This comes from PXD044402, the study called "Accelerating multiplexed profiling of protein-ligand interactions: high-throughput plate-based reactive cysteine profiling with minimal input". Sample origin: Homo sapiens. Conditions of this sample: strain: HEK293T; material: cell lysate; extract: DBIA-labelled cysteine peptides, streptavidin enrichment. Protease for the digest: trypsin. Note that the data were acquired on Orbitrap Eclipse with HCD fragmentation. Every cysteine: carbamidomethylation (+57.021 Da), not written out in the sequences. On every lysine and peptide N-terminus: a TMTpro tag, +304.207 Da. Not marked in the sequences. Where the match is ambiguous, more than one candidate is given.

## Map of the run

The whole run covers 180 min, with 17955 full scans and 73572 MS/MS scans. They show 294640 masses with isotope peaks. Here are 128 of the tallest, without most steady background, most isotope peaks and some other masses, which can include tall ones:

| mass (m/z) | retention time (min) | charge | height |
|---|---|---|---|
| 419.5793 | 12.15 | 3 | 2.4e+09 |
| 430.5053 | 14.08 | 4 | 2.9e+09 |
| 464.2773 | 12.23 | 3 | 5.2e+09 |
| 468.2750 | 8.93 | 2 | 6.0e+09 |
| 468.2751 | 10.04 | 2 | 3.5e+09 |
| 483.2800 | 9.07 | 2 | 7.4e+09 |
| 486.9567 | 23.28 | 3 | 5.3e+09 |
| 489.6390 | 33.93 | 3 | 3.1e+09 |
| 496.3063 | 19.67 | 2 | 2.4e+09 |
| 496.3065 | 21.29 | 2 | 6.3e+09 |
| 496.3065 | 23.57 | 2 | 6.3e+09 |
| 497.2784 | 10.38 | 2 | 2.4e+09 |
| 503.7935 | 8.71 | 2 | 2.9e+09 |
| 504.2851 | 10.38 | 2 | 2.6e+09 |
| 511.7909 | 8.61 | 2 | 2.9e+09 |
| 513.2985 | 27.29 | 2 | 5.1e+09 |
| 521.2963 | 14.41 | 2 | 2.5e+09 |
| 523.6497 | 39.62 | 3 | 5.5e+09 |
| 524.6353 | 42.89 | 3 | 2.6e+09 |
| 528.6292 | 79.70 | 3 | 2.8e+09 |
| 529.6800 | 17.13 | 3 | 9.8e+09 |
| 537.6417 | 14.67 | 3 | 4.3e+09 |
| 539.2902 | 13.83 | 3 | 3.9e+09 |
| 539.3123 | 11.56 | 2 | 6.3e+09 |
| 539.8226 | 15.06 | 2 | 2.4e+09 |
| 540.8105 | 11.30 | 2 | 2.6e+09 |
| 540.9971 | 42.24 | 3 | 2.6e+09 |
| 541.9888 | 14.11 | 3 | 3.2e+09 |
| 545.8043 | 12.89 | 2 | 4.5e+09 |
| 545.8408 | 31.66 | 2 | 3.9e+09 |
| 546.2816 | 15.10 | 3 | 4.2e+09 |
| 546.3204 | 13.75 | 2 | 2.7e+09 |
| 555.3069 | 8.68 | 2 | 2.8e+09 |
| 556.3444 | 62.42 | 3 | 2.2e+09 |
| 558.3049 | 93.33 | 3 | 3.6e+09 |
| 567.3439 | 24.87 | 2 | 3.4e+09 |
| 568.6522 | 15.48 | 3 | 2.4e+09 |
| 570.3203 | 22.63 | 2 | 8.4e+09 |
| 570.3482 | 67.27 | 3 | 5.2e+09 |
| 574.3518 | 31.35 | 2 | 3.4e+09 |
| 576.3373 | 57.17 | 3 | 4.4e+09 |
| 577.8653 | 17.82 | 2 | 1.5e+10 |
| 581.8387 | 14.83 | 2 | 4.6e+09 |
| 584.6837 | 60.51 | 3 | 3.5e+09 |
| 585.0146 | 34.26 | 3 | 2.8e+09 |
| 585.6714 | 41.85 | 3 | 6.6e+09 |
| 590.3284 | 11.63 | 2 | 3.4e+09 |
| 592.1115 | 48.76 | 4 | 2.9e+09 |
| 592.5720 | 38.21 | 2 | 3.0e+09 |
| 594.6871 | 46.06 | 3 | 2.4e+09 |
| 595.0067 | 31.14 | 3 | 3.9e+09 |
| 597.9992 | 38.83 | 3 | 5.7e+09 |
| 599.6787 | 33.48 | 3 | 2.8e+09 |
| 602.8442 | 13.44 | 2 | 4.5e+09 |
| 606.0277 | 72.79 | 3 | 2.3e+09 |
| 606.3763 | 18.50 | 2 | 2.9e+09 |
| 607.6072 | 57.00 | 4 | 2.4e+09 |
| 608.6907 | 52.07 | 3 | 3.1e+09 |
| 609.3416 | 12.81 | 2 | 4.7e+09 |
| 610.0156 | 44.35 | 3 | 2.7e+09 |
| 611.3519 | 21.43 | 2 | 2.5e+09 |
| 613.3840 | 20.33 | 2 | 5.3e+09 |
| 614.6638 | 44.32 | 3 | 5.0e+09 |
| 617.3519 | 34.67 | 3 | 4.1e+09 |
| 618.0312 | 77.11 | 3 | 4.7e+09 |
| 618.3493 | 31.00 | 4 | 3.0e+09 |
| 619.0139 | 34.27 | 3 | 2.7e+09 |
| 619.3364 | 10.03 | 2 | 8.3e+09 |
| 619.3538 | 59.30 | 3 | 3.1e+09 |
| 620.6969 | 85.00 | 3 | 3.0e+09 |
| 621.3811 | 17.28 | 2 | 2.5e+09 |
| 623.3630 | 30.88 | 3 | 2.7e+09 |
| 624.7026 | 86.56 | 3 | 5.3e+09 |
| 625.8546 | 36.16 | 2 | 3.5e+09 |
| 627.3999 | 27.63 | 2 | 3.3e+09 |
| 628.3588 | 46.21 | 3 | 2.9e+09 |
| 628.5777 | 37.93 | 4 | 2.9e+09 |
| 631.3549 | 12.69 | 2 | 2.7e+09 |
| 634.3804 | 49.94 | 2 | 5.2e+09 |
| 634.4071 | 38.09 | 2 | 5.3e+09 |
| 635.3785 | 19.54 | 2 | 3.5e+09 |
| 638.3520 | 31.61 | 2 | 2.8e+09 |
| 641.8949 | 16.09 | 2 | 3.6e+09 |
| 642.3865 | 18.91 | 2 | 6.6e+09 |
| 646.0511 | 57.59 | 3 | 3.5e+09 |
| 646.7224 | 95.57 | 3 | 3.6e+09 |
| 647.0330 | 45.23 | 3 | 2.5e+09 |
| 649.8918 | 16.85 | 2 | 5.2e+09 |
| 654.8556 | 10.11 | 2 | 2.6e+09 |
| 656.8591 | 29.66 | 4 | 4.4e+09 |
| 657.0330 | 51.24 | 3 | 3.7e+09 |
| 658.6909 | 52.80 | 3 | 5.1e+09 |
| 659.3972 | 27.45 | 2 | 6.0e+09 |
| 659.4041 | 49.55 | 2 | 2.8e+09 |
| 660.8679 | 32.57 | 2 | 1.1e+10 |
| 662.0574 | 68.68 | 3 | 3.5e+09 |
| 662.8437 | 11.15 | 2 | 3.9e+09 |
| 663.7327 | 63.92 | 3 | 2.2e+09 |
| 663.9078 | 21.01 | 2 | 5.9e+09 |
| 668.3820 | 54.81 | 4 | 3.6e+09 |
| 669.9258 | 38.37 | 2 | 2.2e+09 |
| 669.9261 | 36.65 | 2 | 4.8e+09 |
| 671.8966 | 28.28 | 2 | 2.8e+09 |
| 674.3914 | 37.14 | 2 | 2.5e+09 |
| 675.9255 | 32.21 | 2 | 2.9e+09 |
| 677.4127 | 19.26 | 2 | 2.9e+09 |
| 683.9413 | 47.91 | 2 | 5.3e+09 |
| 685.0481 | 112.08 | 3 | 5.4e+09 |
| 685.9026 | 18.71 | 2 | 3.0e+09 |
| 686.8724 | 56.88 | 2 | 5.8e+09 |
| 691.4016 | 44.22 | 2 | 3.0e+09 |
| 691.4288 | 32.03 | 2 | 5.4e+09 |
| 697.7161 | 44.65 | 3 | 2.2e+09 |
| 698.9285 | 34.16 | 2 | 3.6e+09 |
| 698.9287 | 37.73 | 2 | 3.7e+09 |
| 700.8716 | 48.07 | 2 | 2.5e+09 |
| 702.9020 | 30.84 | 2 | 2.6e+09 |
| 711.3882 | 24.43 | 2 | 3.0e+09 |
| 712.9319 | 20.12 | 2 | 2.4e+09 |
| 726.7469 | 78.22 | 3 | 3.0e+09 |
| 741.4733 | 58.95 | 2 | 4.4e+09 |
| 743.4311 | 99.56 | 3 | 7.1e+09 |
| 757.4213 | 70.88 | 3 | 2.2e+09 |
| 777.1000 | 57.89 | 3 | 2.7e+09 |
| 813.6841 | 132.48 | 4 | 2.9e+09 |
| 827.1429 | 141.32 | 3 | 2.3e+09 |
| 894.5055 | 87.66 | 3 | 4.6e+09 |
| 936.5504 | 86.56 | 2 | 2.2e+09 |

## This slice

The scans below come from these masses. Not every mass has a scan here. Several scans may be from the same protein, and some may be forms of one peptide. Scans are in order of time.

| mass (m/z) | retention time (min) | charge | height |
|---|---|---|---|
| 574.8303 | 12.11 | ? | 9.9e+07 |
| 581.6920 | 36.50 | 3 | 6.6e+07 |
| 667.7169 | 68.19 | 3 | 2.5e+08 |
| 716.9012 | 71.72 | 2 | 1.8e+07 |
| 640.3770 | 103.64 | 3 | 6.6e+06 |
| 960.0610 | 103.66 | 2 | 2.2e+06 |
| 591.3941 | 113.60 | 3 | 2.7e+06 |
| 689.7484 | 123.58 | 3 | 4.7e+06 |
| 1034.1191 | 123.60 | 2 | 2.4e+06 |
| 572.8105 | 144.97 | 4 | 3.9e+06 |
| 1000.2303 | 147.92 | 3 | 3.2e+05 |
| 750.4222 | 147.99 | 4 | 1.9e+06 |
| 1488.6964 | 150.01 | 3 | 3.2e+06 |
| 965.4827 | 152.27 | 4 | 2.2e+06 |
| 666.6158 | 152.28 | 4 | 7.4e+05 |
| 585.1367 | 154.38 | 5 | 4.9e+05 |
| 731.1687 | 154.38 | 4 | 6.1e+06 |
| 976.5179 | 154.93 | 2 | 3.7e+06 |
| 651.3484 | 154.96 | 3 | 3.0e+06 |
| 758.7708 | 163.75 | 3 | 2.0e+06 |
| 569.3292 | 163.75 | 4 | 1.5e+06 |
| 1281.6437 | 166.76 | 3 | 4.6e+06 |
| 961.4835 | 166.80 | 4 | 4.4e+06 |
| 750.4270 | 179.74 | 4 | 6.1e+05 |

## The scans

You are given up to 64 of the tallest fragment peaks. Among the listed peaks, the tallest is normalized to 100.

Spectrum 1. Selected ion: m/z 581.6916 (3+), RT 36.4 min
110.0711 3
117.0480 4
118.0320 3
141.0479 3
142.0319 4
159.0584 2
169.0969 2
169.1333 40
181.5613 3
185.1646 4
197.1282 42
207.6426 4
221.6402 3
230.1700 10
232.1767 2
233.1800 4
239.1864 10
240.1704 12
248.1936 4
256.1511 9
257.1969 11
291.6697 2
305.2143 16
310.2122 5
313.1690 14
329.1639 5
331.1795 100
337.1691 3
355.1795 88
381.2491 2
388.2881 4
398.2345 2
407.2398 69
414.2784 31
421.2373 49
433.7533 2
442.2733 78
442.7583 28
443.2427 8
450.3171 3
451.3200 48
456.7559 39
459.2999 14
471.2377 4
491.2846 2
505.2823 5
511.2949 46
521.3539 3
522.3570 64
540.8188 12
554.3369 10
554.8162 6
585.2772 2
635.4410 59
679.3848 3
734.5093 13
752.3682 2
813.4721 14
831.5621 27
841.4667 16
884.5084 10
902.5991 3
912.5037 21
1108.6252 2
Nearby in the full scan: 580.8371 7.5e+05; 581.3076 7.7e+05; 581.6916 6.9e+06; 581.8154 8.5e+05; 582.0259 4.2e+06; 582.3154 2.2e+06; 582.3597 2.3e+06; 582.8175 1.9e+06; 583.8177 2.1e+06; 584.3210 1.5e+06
Peptide call: no peptide assigned

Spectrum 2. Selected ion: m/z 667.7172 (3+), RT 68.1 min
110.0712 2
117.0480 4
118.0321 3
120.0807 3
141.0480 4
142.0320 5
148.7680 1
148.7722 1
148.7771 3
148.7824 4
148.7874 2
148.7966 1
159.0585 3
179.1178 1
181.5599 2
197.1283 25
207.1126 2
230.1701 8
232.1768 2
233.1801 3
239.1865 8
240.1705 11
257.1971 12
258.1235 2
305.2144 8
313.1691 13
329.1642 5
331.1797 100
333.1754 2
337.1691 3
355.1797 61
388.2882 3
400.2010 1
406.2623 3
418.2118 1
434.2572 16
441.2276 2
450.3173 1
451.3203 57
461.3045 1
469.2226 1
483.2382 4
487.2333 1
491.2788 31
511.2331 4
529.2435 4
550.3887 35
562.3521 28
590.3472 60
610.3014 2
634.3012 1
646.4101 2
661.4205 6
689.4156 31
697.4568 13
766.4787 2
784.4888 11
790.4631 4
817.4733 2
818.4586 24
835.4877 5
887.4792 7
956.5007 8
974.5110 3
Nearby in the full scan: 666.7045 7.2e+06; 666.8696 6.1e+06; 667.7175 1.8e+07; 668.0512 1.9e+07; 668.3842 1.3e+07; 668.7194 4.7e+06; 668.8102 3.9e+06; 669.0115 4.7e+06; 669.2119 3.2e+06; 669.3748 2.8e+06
Peptide call: unidentified

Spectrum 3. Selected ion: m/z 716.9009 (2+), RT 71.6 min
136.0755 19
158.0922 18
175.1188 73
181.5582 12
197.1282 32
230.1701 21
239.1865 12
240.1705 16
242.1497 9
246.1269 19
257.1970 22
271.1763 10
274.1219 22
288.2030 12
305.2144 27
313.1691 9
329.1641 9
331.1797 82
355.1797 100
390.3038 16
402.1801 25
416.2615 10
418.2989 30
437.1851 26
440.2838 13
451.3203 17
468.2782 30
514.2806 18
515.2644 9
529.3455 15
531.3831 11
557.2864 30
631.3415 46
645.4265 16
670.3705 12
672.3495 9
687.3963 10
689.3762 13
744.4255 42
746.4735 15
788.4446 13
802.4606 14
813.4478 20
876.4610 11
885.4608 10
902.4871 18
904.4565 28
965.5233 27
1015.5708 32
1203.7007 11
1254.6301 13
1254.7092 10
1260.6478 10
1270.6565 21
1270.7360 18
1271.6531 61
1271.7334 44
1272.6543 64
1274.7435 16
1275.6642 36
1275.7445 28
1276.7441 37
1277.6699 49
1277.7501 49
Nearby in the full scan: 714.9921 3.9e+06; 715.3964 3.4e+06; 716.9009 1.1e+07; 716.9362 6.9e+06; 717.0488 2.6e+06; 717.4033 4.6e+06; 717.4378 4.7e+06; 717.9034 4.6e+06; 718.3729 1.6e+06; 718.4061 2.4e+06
Peptide call: YYLCLQLR
Posterior probability: 99%
Source protein: Band 4.1-like protein 1 (EPB41L1, Q9H4G0) (or a close relative)
Matched peaks: Imm-Y at 136.0755, y1-NH3 at 158.0922, y1 at 175.1188, y2-NH3 at 271.1763, y2 at 288.2030, tag ion at 305.2144, int CLQ at 402.1801, y3 at 416.2615, int YLC at 437.1851, a1 at 440.2838, b1 at 468.2782, int LCLQ at 515.2644, y4 at 529.3455, b2 at 631.3415, y5-NH3 at 672.3495, y5 at 689.3762, b3 at 744.4255, y6 at 802.4606, a4 at 876.4610, b4 at 904.4565, y7 at 965.5233

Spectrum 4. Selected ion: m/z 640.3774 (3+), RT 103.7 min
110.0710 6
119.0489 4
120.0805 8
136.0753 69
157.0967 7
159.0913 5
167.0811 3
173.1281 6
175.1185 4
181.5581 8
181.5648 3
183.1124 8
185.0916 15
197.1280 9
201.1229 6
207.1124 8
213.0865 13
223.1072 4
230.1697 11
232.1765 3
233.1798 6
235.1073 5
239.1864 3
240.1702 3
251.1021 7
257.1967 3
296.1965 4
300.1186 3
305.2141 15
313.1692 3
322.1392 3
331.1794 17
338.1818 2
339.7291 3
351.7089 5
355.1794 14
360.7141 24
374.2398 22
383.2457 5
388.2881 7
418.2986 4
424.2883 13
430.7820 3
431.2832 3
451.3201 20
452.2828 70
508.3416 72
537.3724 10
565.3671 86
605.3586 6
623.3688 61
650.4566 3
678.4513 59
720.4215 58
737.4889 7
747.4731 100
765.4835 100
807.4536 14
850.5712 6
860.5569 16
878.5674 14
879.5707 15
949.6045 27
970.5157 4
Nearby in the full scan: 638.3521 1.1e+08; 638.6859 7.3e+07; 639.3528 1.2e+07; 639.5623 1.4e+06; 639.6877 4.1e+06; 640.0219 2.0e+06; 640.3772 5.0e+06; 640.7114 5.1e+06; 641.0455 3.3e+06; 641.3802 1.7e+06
Peptide call: FILSIAYSPDGK
Posterior probability: 99%
Source protein: Superkiller complex protein 8 (SKIC8, Q9GZS3)
Matched peaks: Imm-F at 120.0805, Imm-Y at 136.0753, int SP-CO at 157.0967, int SP-H2O at 167.0811, int LS-CO at 173.1281, int LS-H2O at 183.1124, int SP at 185.0916, int LS at 201.1229, int AY-CO at 207.1124, int PD at 213.0865, int YS-CO at 223.1072, int AY at 235.1073, int YS at 251.1021, int SPD at 300.1186, tag ion at 305.2141, int AYS at 322.1392, y4-H2O++ at 351.7089, y4++ at 360.7141, a1 at 424.2883, y1 at 451.3201, b1 at 452.2828, y2 at 508.3416, a2 at 537.3724, b2 at 565.3671, y3-H2O at 605.3586, y3 at 623.3688, a3 at 650.4566, b3 at 678.4513, y4 at 720.4215, a4 at 737.4889, b4-H2O at 747.4731, b4 at 765.4835, y5 at 807.4536, a5 at 850.5712, b5-H2O at 860.5569, b5 at 878.5674, b5 isotope at 879.5707, b6 at 949.6045, y6 at 970.5157

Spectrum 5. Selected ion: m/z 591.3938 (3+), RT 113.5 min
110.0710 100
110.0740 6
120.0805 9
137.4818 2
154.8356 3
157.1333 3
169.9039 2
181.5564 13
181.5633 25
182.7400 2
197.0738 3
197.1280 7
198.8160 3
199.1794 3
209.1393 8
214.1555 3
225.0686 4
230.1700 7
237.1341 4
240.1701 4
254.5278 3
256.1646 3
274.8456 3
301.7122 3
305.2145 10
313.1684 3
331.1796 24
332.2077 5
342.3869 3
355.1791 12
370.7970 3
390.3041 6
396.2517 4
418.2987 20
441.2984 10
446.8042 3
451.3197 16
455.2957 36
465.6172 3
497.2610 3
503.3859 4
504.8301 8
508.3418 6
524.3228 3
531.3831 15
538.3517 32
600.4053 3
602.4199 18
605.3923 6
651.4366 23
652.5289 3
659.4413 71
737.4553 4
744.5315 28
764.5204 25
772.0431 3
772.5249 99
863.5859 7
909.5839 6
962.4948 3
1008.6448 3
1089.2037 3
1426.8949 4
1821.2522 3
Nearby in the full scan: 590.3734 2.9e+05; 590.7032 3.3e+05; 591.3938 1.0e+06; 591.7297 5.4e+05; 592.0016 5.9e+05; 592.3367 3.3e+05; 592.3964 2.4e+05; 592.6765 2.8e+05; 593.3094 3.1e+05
Peptide call: LLAGLHVLLSK
Posterior probability: 99%
Source protein: E3 ubiquitin-protein ligase UBR2 (UBR2, Q8IWV8)
Matched peaks: Imm-H at 110.0710, int HV-CO at 209.1393, int HV at 237.1341, tag ion at 305.2145, a1 at 390.3041, b1 at 418.2987, y1 at 451.3197, b6++ at 455.2957, a2 at 503.3859, b7++ at 504.8301, b2 at 531.3831, y2 at 538.3517, b3 at 602.4199, y3 at 651.4366, b4 at 659.4413, a5 at 744.5315, y4 at 764.5204, b5 at 772.5249, y5 at 863.5859, b6 at 909.5839, b7 at 1008.6448

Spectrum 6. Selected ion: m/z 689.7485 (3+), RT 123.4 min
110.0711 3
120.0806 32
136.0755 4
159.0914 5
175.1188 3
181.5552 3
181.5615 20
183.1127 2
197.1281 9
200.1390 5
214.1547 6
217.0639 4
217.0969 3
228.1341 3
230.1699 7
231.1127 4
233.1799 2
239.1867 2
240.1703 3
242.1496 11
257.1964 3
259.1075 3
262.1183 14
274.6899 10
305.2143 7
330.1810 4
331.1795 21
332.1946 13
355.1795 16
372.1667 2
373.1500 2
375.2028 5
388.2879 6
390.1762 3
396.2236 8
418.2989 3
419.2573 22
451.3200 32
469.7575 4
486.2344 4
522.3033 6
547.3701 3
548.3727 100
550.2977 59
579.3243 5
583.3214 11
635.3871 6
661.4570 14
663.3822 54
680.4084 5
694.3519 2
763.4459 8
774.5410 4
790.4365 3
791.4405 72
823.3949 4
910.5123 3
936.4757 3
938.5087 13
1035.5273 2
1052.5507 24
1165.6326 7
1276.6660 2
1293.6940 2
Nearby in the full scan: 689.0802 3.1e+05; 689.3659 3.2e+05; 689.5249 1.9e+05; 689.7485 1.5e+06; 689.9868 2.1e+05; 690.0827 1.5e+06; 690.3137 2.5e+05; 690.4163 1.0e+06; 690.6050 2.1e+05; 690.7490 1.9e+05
Peptide call: NMLQFNLQILPK
Posterior probability: 99%
Source protein: Eukaryotic translation initiation factor 3 subunit D (EIF3D, O15371)
Matched peaks: Imm-F at 120.0806, int NL-CO at 200.1390, int LQ-CO at 214.1547, int NL at 228.1341, int LQ at 242.1496, int FN at 262.1183, y2++ at 274.6899, tag ion at 305.2143, int FNL at 375.2028, int QFN at 390.1762, b1 at 419.2573, y1 at 451.3200, a2 at 522.3033, y2 at 548.3727, b2 at 550.2977, a3 at 635.3871, y3 at 661.4570, b3 at 663.3822, a4 at 763.4459, y4 at 774.5410, b4 at 791.4405, a5 at 910.5123, b5 at 938.5087, b6-NH3 at 1035.5273, b6 at 1052.5507, b7 at 1165.6326, b8-NH3 at 1276.6660, b8 at 1293.6940

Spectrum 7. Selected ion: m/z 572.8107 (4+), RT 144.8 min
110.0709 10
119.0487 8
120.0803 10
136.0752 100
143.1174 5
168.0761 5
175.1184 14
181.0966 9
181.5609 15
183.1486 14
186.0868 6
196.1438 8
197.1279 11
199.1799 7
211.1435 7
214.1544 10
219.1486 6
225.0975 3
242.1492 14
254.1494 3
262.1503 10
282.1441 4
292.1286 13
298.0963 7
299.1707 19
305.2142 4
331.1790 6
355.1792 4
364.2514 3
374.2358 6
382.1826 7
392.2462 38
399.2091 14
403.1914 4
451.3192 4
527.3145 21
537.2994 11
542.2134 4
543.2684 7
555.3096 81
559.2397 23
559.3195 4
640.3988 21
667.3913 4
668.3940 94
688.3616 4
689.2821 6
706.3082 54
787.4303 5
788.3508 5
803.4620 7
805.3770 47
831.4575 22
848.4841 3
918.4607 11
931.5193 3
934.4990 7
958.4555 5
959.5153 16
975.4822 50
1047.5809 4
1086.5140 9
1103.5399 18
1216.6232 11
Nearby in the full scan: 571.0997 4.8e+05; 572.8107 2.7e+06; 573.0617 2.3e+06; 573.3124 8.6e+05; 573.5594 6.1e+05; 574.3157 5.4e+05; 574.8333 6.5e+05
Peptide call: SYLYQILQGIVFCHSR
Posterior probability: 99%
Source protein: Cyclin-dependent kinase 1 (CDK1, P06493)
Matched peaks: Imm-H at 110.0709, Imm-F at 120.0803, Imm-Y at 136.0752, y1 at 175.1184, int QG at 186.0868, int QI-CO at 214.1544, int HS at 225.0975, int QI at 242.1492, y2 at 262.1503, int YQ at 292.1286, int CH at 298.0963, int LQG at 299.1707, tag ion at 305.2142, a1 at 364.2514, y3-NH3 at 382.1826, b1 at 392.2462, y3 at 399.2091, y6++ at 403.1914, a2 at 527.3145, b2-H2O at 537.2994, y4-NH3 at 542.2134, y9-H2O++ at 543.2684, b2 at 555.3096, y4 at 559.2397, a3 at 640.3988, b3 at 668.3940, y5-NH3 at 689.2821, y5 at 706.3082, y6-NH3 at 788.3508, a4 at 803.4620, y6 at 805.3770, b4 at 831.4575, y7 at 918.4607, a5 at 931.5193, y8-NH3 at 958.4555, b5 at 959.5153, y8 at 975.4822, y9-NH3 at 1086.5140, y9 at 1103.5399, y10 at 1216.6232

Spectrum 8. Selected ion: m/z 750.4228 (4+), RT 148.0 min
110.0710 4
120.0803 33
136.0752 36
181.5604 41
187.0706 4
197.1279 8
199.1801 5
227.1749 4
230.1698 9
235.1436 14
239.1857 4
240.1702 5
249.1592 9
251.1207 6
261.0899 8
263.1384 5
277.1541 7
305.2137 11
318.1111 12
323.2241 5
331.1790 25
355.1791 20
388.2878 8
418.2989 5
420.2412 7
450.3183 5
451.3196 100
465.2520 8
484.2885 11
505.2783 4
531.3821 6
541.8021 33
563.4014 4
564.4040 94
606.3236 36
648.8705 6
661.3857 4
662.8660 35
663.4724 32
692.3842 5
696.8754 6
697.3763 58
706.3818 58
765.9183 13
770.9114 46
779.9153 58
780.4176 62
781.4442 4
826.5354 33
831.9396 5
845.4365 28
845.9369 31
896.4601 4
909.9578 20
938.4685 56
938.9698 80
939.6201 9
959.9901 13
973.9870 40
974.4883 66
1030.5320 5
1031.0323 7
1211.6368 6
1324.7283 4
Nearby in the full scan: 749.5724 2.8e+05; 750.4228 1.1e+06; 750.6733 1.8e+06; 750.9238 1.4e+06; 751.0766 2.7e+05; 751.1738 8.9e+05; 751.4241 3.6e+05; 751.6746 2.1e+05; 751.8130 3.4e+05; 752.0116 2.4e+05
Peptide call: DKDDELSFMEGAIIYVIK
Posterior probability: 99%
Source protein: Abl interactor 1 (ABI1, Q8IZP0)
Matched peaks: Imm-F at 120.0803, Imm-Y at 136.0752, int EG at 187.0706, int II-CO at 199.1801, int II at 227.1749, int YV-CO at 235.1436, int IY-CO at 249.1592, int ME at 261.0899, int YV at 263.1384, int IY at 277.1541, tag ion at 305.2137, int MEG at 318.1111, b1 at 420.2412, y1 at 451.3196, b3++ at 484.2885, b4++ at 541.8021, y2 at 564.4040, b5++ at 606.3236, b6++ at 662.8660, y3 at 663.4724, b7-H2O++ at 697.3763, b7++ at 706.3818, b8-H2O++ at 770.9114, b8++ at 779.9153, b8++ isotope at 780.4176, y4 at 826.5354, b9++ at 845.4365, b9++ isotope at 845.9369, b10++ at 909.9578, b11++ at 938.4685, b11++ isotope at 938.9698, y5 at 939.6201, b12++ at 973.9870, b12++ isotope at 974.4883, b13++ at 1030.5320, b13++ isotope at 1031.0323, b5 at 1211.6368, b6 at 1324.7283

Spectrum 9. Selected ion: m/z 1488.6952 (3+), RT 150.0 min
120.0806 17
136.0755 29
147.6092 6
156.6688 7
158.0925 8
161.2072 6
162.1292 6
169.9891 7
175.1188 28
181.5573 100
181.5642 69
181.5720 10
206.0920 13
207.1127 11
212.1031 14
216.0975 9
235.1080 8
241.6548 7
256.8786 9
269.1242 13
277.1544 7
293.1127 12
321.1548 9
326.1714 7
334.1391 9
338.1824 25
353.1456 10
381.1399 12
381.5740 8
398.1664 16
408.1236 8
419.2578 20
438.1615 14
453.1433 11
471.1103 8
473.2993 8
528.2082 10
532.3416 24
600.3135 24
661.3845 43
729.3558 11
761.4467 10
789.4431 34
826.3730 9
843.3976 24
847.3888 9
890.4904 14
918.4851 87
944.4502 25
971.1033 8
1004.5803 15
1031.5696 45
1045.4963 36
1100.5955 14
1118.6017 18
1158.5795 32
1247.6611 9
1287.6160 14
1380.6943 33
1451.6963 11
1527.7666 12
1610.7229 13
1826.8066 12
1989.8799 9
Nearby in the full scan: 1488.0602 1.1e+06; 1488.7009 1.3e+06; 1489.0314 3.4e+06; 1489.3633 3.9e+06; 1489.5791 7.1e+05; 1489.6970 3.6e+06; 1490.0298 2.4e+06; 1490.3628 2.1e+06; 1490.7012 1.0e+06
Peptide call: NLEQEISFDFGPNGEFAYLYSQCYELTTNEYVYR
Posterior probability: 99%
Source protein: Glucosidase 2 subunit beta (PRKCSH, P14314)
Matched peaks: Imm-F at 120.0806, Imm-Y at 136.0755, y1-NH3 at 158.0925, y1 at 175.1188, int SF-CO at 207.1127, int PN at 212.1031, int SQ at 216.0975, int SF at 235.1080, int GPN at 269.1242, int YL at 277.1544, int YE at 293.1127, y2-NH3 at 321.1548, int GEF at 334.1391, y2 at 338.1824, int PNGE at 398.1664, b1 at 419.2578, int CYE at 453.1433, b2 at 532.3416, y4 at 600.3135, b3 at 661.3845, y5 at 729.3558, a4 at 761.4467, b4 at 789.4431, y6-NH3 at 826.3730, y6 at 843.3976, a5 at 890.4904, b5 at 918.4851, y7 at 944.4502, b6 at 1031.5696, y8 at 1045.4963, b7-H2O at 1100.5955, b7 at 1118.6017, y9 at 1158.5795, b8-H2O at 1247.6611, y10 at 1287.6160, b9 at 1380.6943, b10 at 1527.7666, y12 at 1610.7229

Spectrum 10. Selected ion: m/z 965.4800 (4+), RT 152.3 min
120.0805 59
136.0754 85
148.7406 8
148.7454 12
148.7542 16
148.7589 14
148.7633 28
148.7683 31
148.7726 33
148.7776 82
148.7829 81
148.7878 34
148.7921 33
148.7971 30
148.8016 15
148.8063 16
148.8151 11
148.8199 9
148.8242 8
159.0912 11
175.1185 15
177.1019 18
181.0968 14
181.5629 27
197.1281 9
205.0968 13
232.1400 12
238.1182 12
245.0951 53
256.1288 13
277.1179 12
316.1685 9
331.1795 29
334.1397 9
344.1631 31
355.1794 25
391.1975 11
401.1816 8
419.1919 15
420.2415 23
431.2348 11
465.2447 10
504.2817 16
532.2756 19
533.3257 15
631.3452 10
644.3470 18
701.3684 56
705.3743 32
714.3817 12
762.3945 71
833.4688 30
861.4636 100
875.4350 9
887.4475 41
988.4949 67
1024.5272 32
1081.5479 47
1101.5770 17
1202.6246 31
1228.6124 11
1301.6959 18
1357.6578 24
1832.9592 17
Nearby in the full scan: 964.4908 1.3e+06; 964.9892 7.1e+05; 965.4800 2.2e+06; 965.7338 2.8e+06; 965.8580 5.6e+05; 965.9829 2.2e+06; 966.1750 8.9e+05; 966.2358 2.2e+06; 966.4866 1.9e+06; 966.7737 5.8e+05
Peptide call: DLGDGVYGFEYYPM[+15.9949]VPGTYIVTITWGGQNIGR
Posterior probability: 95%
Source protein: Filamin-A (FLNA, P21333)
Matched peaks: Imm-F at 120.0805, Imm-Y at 136.0754, Imm-W at 159.0912, y1 at 175.1185, int GF-CO at 177.1019, int VP at 197.1281, int GF at 205.0968, y2 at 232.1400, int PGT-H2O at 238.1182, int PM[+15.9949] at 245.0951, int PGT at 256.1288, int FE at 277.1179, int GFE at 334.1397, int PM[+15.9949]V at 344.1631, int M[+15.9949]VPG at 401.1816, int PGTY at 419.1919, b1 at 420.2415, int PGTYI at 532.2756, b2 at 533.3257, int PGTYIV at 631.3452, y6 at 644.3470, y7 at 701.3684, b4 at 705.3743, b5 at 762.3945, a6 at 833.4688, b6 at 861.4636, y8 at 887.4475, y9 at 988.4949, b7 at 1024.5272, b8 at 1081.5479, y10 at 1101.5770, y11 at 1202.6246, b9 at 1228.6124, y12 at 1301.6959, b10 at 1357.6578, y17 at 1832.9592

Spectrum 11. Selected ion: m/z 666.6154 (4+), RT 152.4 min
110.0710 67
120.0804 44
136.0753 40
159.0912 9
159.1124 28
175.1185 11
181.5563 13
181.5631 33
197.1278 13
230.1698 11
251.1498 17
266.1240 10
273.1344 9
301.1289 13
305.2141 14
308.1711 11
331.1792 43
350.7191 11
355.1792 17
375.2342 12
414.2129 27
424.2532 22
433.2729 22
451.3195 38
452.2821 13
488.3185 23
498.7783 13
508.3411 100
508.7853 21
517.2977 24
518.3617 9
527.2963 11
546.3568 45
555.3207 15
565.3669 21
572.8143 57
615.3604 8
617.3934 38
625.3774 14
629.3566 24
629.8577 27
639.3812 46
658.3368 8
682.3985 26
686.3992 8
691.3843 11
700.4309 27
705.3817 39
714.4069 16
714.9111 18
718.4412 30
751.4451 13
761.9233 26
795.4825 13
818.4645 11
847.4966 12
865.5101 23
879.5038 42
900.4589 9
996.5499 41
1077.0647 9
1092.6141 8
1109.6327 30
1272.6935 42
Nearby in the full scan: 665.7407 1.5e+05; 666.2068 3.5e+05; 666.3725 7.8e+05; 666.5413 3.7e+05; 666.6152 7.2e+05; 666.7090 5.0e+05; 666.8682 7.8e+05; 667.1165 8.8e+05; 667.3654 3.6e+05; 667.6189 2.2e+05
Peptide call: AGIATFMIYHLIQTCMGK
Posterior probability: 99%
Source protein: Cysteine-rich protein 2-binding protein (KAT14, Q9H8E8)
Matched peaks: Imm-H at 110.0710, Imm-F at 120.0804, Imm-Y at 136.0753, int HL at 251.1498, int YH-CO at 273.1344, int YH at 301.1289, tag ion at 305.2141, int IYH at 414.2129, b2 at 433.2729, y1 at 451.3195, y2 at 508.3411, a3 at 518.3617, int IYHL at 527.2963, b3 at 546.3568, b4 at 617.3934, y3 at 639.3812, b5-H2O at 700.4309, b10++ at 705.3817, b5 at 718.4412, b11++ at 761.9233, b12++ at 818.4645, b6-H2O at 847.4966, b6 at 865.5101, y5 at 900.4589, b7 at 996.5499, b8 at 1109.6327, b9 at 1272.6935

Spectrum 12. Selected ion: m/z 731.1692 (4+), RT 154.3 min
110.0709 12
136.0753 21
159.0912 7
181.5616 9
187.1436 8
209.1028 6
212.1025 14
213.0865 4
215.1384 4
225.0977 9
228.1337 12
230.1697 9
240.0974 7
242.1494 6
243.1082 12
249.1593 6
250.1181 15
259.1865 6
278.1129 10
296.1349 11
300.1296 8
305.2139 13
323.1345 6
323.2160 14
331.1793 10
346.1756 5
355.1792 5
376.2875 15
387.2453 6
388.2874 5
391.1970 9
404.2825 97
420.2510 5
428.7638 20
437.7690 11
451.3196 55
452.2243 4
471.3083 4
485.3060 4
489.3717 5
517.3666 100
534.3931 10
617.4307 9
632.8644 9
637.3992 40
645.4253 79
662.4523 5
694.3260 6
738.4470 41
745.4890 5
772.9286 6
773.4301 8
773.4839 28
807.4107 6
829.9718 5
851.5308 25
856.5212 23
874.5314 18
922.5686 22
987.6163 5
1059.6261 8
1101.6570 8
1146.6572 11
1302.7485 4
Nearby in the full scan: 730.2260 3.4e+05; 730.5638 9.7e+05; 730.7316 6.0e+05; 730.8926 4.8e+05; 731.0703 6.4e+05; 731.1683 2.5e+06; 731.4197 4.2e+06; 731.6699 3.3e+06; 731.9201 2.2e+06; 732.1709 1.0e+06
Peptide call: VLQQTLNYINQGVSHALTWK
Posterior probability: 99%
Source protein: Importin-7 (IPO7, O95373)
Matched peaks: Imm-H at 110.0709, Imm-Y at 136.0753, Imm-W at 159.0912, int TL-CO at 187.1436, int HA at 209.1028, int TL at 215.1384, int SH at 225.0977, int LN at 228.1337, int LQ at 242.1494, int NQ at 243.1082, int NY-CO at 250.1181, int NY at 278.1129, int SHA at 296.1349, int NQG at 300.1296, tag ion at 305.2139, a1 at 376.2875, int LNY at 391.1970, b1 at 404.2825, y1 at 451.3196, a2 at 489.3717, b2 at 517.3666, a3 at 617.4307, y2 at 637.3992, b3 at 645.4253, y3 at 738.4470, a4 at 745.4890, y11++ at 772.9286, y11++ isotope at 773.4301, b4 at 773.4839, y4 at 851.5308, b5-H2O at 856.5212, b5 at 874.5314, y5 at 922.5686, b6 at 987.6163, y6 at 1059.6261, b7 at 1101.6570, y7 at 1146.6572, y9 at 1302.7485

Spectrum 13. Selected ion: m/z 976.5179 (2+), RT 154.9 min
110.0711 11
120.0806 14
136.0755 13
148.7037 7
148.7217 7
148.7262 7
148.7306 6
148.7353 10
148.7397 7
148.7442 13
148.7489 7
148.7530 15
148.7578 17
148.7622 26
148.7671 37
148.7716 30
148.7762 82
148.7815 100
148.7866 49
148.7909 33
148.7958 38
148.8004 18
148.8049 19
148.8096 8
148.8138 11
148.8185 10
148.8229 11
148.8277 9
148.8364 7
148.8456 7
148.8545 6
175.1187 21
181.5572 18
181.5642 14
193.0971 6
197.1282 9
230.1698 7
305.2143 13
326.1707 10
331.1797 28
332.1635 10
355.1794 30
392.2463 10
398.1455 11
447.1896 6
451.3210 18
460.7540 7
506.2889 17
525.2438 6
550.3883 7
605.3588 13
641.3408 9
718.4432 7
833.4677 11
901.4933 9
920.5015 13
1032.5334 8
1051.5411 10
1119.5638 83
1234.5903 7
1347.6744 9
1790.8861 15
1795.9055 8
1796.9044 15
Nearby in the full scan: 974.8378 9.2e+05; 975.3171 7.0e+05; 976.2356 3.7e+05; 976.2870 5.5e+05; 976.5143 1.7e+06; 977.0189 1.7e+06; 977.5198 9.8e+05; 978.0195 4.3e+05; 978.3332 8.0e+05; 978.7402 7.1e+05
Peptide call: SNVIDSMLFVFGYR
Posterior probability: 99%
Source protein: Structural maintenance of chromosomes protein 4 (SMC4, Q9NTJ3)
Matched peaks: Imm-F at 120.0806, Imm-Y at 136.0755, y1 at 175.1187, tag ion at 305.2143, int SML at 332.1635, b1 at 392.2463, int IDSM at 447.1896, b2 at 506.2889, y4-NH3 at 525.2438, b3 at 605.3588, y5 at 641.3408, b4 at 718.4432, b5 at 833.4677, y7 at 901.4933, b6 at 920.5015, y8 at 1032.5334, b7 at 1051.5411, y9 at 1119.5638, y10 at 1234.5903, y11 at 1347.6744

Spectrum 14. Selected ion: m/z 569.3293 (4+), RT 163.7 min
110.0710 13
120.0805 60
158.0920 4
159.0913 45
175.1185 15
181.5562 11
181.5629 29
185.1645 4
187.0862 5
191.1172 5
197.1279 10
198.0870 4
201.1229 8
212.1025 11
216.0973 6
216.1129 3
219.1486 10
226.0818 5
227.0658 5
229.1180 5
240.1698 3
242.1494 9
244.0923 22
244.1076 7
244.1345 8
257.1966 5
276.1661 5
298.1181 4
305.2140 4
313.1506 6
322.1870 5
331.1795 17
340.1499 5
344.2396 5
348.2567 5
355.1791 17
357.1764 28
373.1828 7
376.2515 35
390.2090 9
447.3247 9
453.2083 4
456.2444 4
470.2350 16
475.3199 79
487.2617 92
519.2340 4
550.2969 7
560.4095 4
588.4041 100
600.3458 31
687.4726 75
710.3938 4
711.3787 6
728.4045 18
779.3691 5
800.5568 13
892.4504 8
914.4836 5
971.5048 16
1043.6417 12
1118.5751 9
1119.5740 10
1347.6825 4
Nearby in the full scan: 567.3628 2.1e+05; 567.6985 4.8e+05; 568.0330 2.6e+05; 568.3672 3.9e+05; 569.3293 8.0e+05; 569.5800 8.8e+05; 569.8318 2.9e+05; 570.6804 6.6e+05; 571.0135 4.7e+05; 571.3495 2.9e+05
Peptide call: AVIVIQDIFGWQLPNTR
Posterior probability: 99%
Source protein: Carboxymethylenebutenolidase homolog (CMBL, Q96DG6)
Matched peaks: Imm-F at 120.0805, y1-NH3 at 158.0920, Imm-W at 159.0913, y1 at 175.1185, int NT-H2O at 198.0870, int DI-CO at 201.1229, int PN at 212.1025, int NT at 216.0973, int GW-CO at 216.1129, int DI at 229.1180, int IQ at 242.1494, int QD at 244.0923, int GW at 244.1076, y4++ at 244.1345, y2 at 276.1661, tag ion at 305.2140, int PNT at 313.1506, a1 at 348.2567, int IQD at 357.1764, y3-NH3 at 373.1828, b1 at 376.2515, y3 at 390.2090, a2 at 447.3247, int VIQD at 456.2444, y4-NH3 at 470.2350, b2 at 475.3199, y4 at 487.2617, int FGWQ at 519.2340, a3 at 560.4095, b3 at 588.4041, y5 at 600.3458, b4 at 687.4726, y6-H2O at 710.3938, y6-NH3 at 711.3787, y6 at 728.4045, b5 at 800.5568, y7 at 914.4836, y8 at 971.5048, b7 at 1043.6417, y9 at 1118.5751, y9 isotope at 1119.5740

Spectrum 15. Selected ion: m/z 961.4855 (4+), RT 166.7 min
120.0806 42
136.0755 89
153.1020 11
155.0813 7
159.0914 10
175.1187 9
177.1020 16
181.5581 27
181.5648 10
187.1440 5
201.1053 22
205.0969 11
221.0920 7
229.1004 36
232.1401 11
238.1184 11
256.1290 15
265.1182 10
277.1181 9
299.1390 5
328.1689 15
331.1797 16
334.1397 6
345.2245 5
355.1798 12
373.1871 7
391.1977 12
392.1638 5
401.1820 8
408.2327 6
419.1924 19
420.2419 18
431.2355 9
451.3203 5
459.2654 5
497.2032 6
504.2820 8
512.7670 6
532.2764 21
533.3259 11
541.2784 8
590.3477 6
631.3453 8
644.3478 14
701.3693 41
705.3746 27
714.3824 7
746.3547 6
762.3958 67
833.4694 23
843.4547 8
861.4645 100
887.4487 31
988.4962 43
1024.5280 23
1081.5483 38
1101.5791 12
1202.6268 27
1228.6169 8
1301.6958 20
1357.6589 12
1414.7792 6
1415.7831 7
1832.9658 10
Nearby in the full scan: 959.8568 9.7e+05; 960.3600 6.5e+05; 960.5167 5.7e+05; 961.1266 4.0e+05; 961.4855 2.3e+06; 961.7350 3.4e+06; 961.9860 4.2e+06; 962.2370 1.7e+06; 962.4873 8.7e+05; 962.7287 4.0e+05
Against scan 10, this peptide measures about 15.98 Da lighter. Shared peaks include scan 10's y6, y7, y8, y9, y10, y11, y12 and y17.
Peptide call: DLGDGVYGFEYYPMVPGTYIVTITWGGQNIGR
Posterior probability: 99%
Source protein: Filamin-A (FLNA, P21333)
Matched peaks: Imm-F at 120.0806, Imm-Y at 136.0755, int PG at 155.0813, Imm-W at 159.0914, y1 at 175.1187, int GF-CO at 177.1020, int PM-CO at 201.1053, int GF at 205.0969, int YG at 221.0920, int PM at 229.1004, y2 at 232.1401, int PGT-H2O at 238.1184, int PGT at 256.1290, int TY at 265.1182, int FE at 277.1181, int PMV at 328.1689, int GFE at 334.1397, y3 at 345.2245, int YPM at 392.1638, int PGTY at 419.1924, b1 at 420.2419, y4 at 459.2654, int YGFE at 497.2032, int PGTYI at 532.2764, b2 at 533.3259, b3 at 590.3477, int PGTYIV at 631.3453, y6 at 644.3478, y7 at 701.3693, b4 at 705.3746, b5 at 762.3958, a6 at 833.4694, b6-H2O at 843.4547, b6 at 861.4645, y8 at 887.4487, y9 at 988.4962, b7 at 1024.5280, b8 at 1081.5483, y10 at 1101.5791, y11 at 1202.6268, b9 at 1228.6169, y12 at 1301.6958, b10 at 1357.6589, y13 at 1414.7792, y13 isotope at 1415.7831, y17 at 1832.9658

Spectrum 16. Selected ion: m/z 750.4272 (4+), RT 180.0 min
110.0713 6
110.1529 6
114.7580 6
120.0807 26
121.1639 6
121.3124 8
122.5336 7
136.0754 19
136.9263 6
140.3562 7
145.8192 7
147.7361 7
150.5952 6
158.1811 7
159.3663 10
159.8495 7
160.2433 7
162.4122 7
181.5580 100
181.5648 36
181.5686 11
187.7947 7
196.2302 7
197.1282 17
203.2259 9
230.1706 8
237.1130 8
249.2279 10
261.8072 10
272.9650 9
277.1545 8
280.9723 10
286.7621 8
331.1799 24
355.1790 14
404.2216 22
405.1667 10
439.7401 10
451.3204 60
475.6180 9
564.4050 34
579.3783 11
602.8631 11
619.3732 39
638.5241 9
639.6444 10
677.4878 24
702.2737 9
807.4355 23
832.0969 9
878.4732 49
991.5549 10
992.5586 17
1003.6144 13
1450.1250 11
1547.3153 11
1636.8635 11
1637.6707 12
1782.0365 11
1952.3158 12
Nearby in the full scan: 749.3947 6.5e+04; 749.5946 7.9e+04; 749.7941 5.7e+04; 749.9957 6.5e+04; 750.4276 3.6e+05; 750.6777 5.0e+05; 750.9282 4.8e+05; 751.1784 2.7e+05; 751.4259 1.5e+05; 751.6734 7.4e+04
Peptide call: NSLMGALCGFGPLIFIYYIIK
Posterior probability: 90%
Source protein: NADH dehydrogenase [ubiquinone] 1 beta subcomplex subunit 4 (NDUFB4, O95168)
Matched peaks: Imm-F at 120.0807, Imm-Y at 136.0754, y1 at 451.3204, y2 at 564.4050, b3 at 619.3732, y3 at 677.4878, b5 at 807.4355, b6 at 878.4732, b7 at 991.5549, y5 at 1003.6144

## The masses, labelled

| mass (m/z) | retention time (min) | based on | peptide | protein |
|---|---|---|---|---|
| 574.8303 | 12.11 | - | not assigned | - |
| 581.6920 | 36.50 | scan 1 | not assigned | - |
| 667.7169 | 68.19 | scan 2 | not assigned | - |
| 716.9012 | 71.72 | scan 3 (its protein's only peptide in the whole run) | YYLCLQLR | EPB41L1 (or a close relative) (rests on one peptide) |
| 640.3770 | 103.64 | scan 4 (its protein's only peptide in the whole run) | FILSIAYSPDGK | SKIC8 (rests on one peptide) |
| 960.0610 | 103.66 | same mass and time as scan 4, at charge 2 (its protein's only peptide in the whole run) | FILSIAYSPDGK | SKIC8 (rests on one peptide) |
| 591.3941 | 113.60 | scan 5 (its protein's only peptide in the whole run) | LLAGLHVLLSK | UBR2 (rests on one peptide) |
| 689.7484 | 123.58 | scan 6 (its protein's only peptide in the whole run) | NMLQFNLQILPK | EIF3D (rests on one peptide) |
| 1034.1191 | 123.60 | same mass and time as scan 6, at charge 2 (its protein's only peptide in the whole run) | NMLQFNLQILPK | EIF3D (rests on one peptide) |
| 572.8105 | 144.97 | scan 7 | SYLYQILQGIVFCHSR | CDK1 |
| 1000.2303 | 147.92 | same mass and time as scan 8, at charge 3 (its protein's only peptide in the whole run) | DKDDELSFMEGAIIYVIK | ABI1 (rests on one peptide) |
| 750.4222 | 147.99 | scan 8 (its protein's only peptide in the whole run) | DKDDELSFMEGAIIYVIK | ABI1 (rests on one peptide) |
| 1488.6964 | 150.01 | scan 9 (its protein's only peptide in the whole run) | NLEQEISFDFGPNGEFAYLYSQCYELTTNEYVYR | PRKCSH (rests on one peptide) |
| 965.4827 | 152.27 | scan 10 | DLGDGVYGFEYYPM[+15.9949]VPGTYIVTITWGGQNIGR | FLNA |
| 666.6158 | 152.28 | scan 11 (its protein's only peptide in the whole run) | AGIATFMIYHLIQTCMGK | KAT14 (rests on one peptide) |
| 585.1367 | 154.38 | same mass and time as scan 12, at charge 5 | VLQQTLNYINQGVSHALTWK | IPO7 |
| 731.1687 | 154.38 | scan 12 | VLQQTLNYINQGVSHALTWK | IPO7 |
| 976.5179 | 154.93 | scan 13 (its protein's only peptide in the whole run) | SNVIDSMLFVFGYR | SMC4 (rests on one peptide) |
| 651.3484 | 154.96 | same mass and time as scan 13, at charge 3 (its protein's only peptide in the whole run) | SNVIDSMLFVFGYR | SMC4 (rests on one peptide) |
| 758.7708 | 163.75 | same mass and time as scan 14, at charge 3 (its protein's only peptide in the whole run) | AVIVIQDIFGWQLPNTR | CMBL (rests on one peptide) |
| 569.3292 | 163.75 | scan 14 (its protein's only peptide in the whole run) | AVIVIQDIFGWQLPNTR | CMBL (rests on one peptide) |
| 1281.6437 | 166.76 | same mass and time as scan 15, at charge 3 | DLGDGVYGFEYYPMVPGTYIVTITWGGQNIGR | FLNA |
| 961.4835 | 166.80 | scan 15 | DLGDGVYGFEYYPMVPGTYIVTITWGGQNIGR | FLNA |
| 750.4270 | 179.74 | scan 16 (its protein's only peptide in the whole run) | NSLMGALCGFGPLIFIYYIIK | NDUFB4 (rests on one peptide) |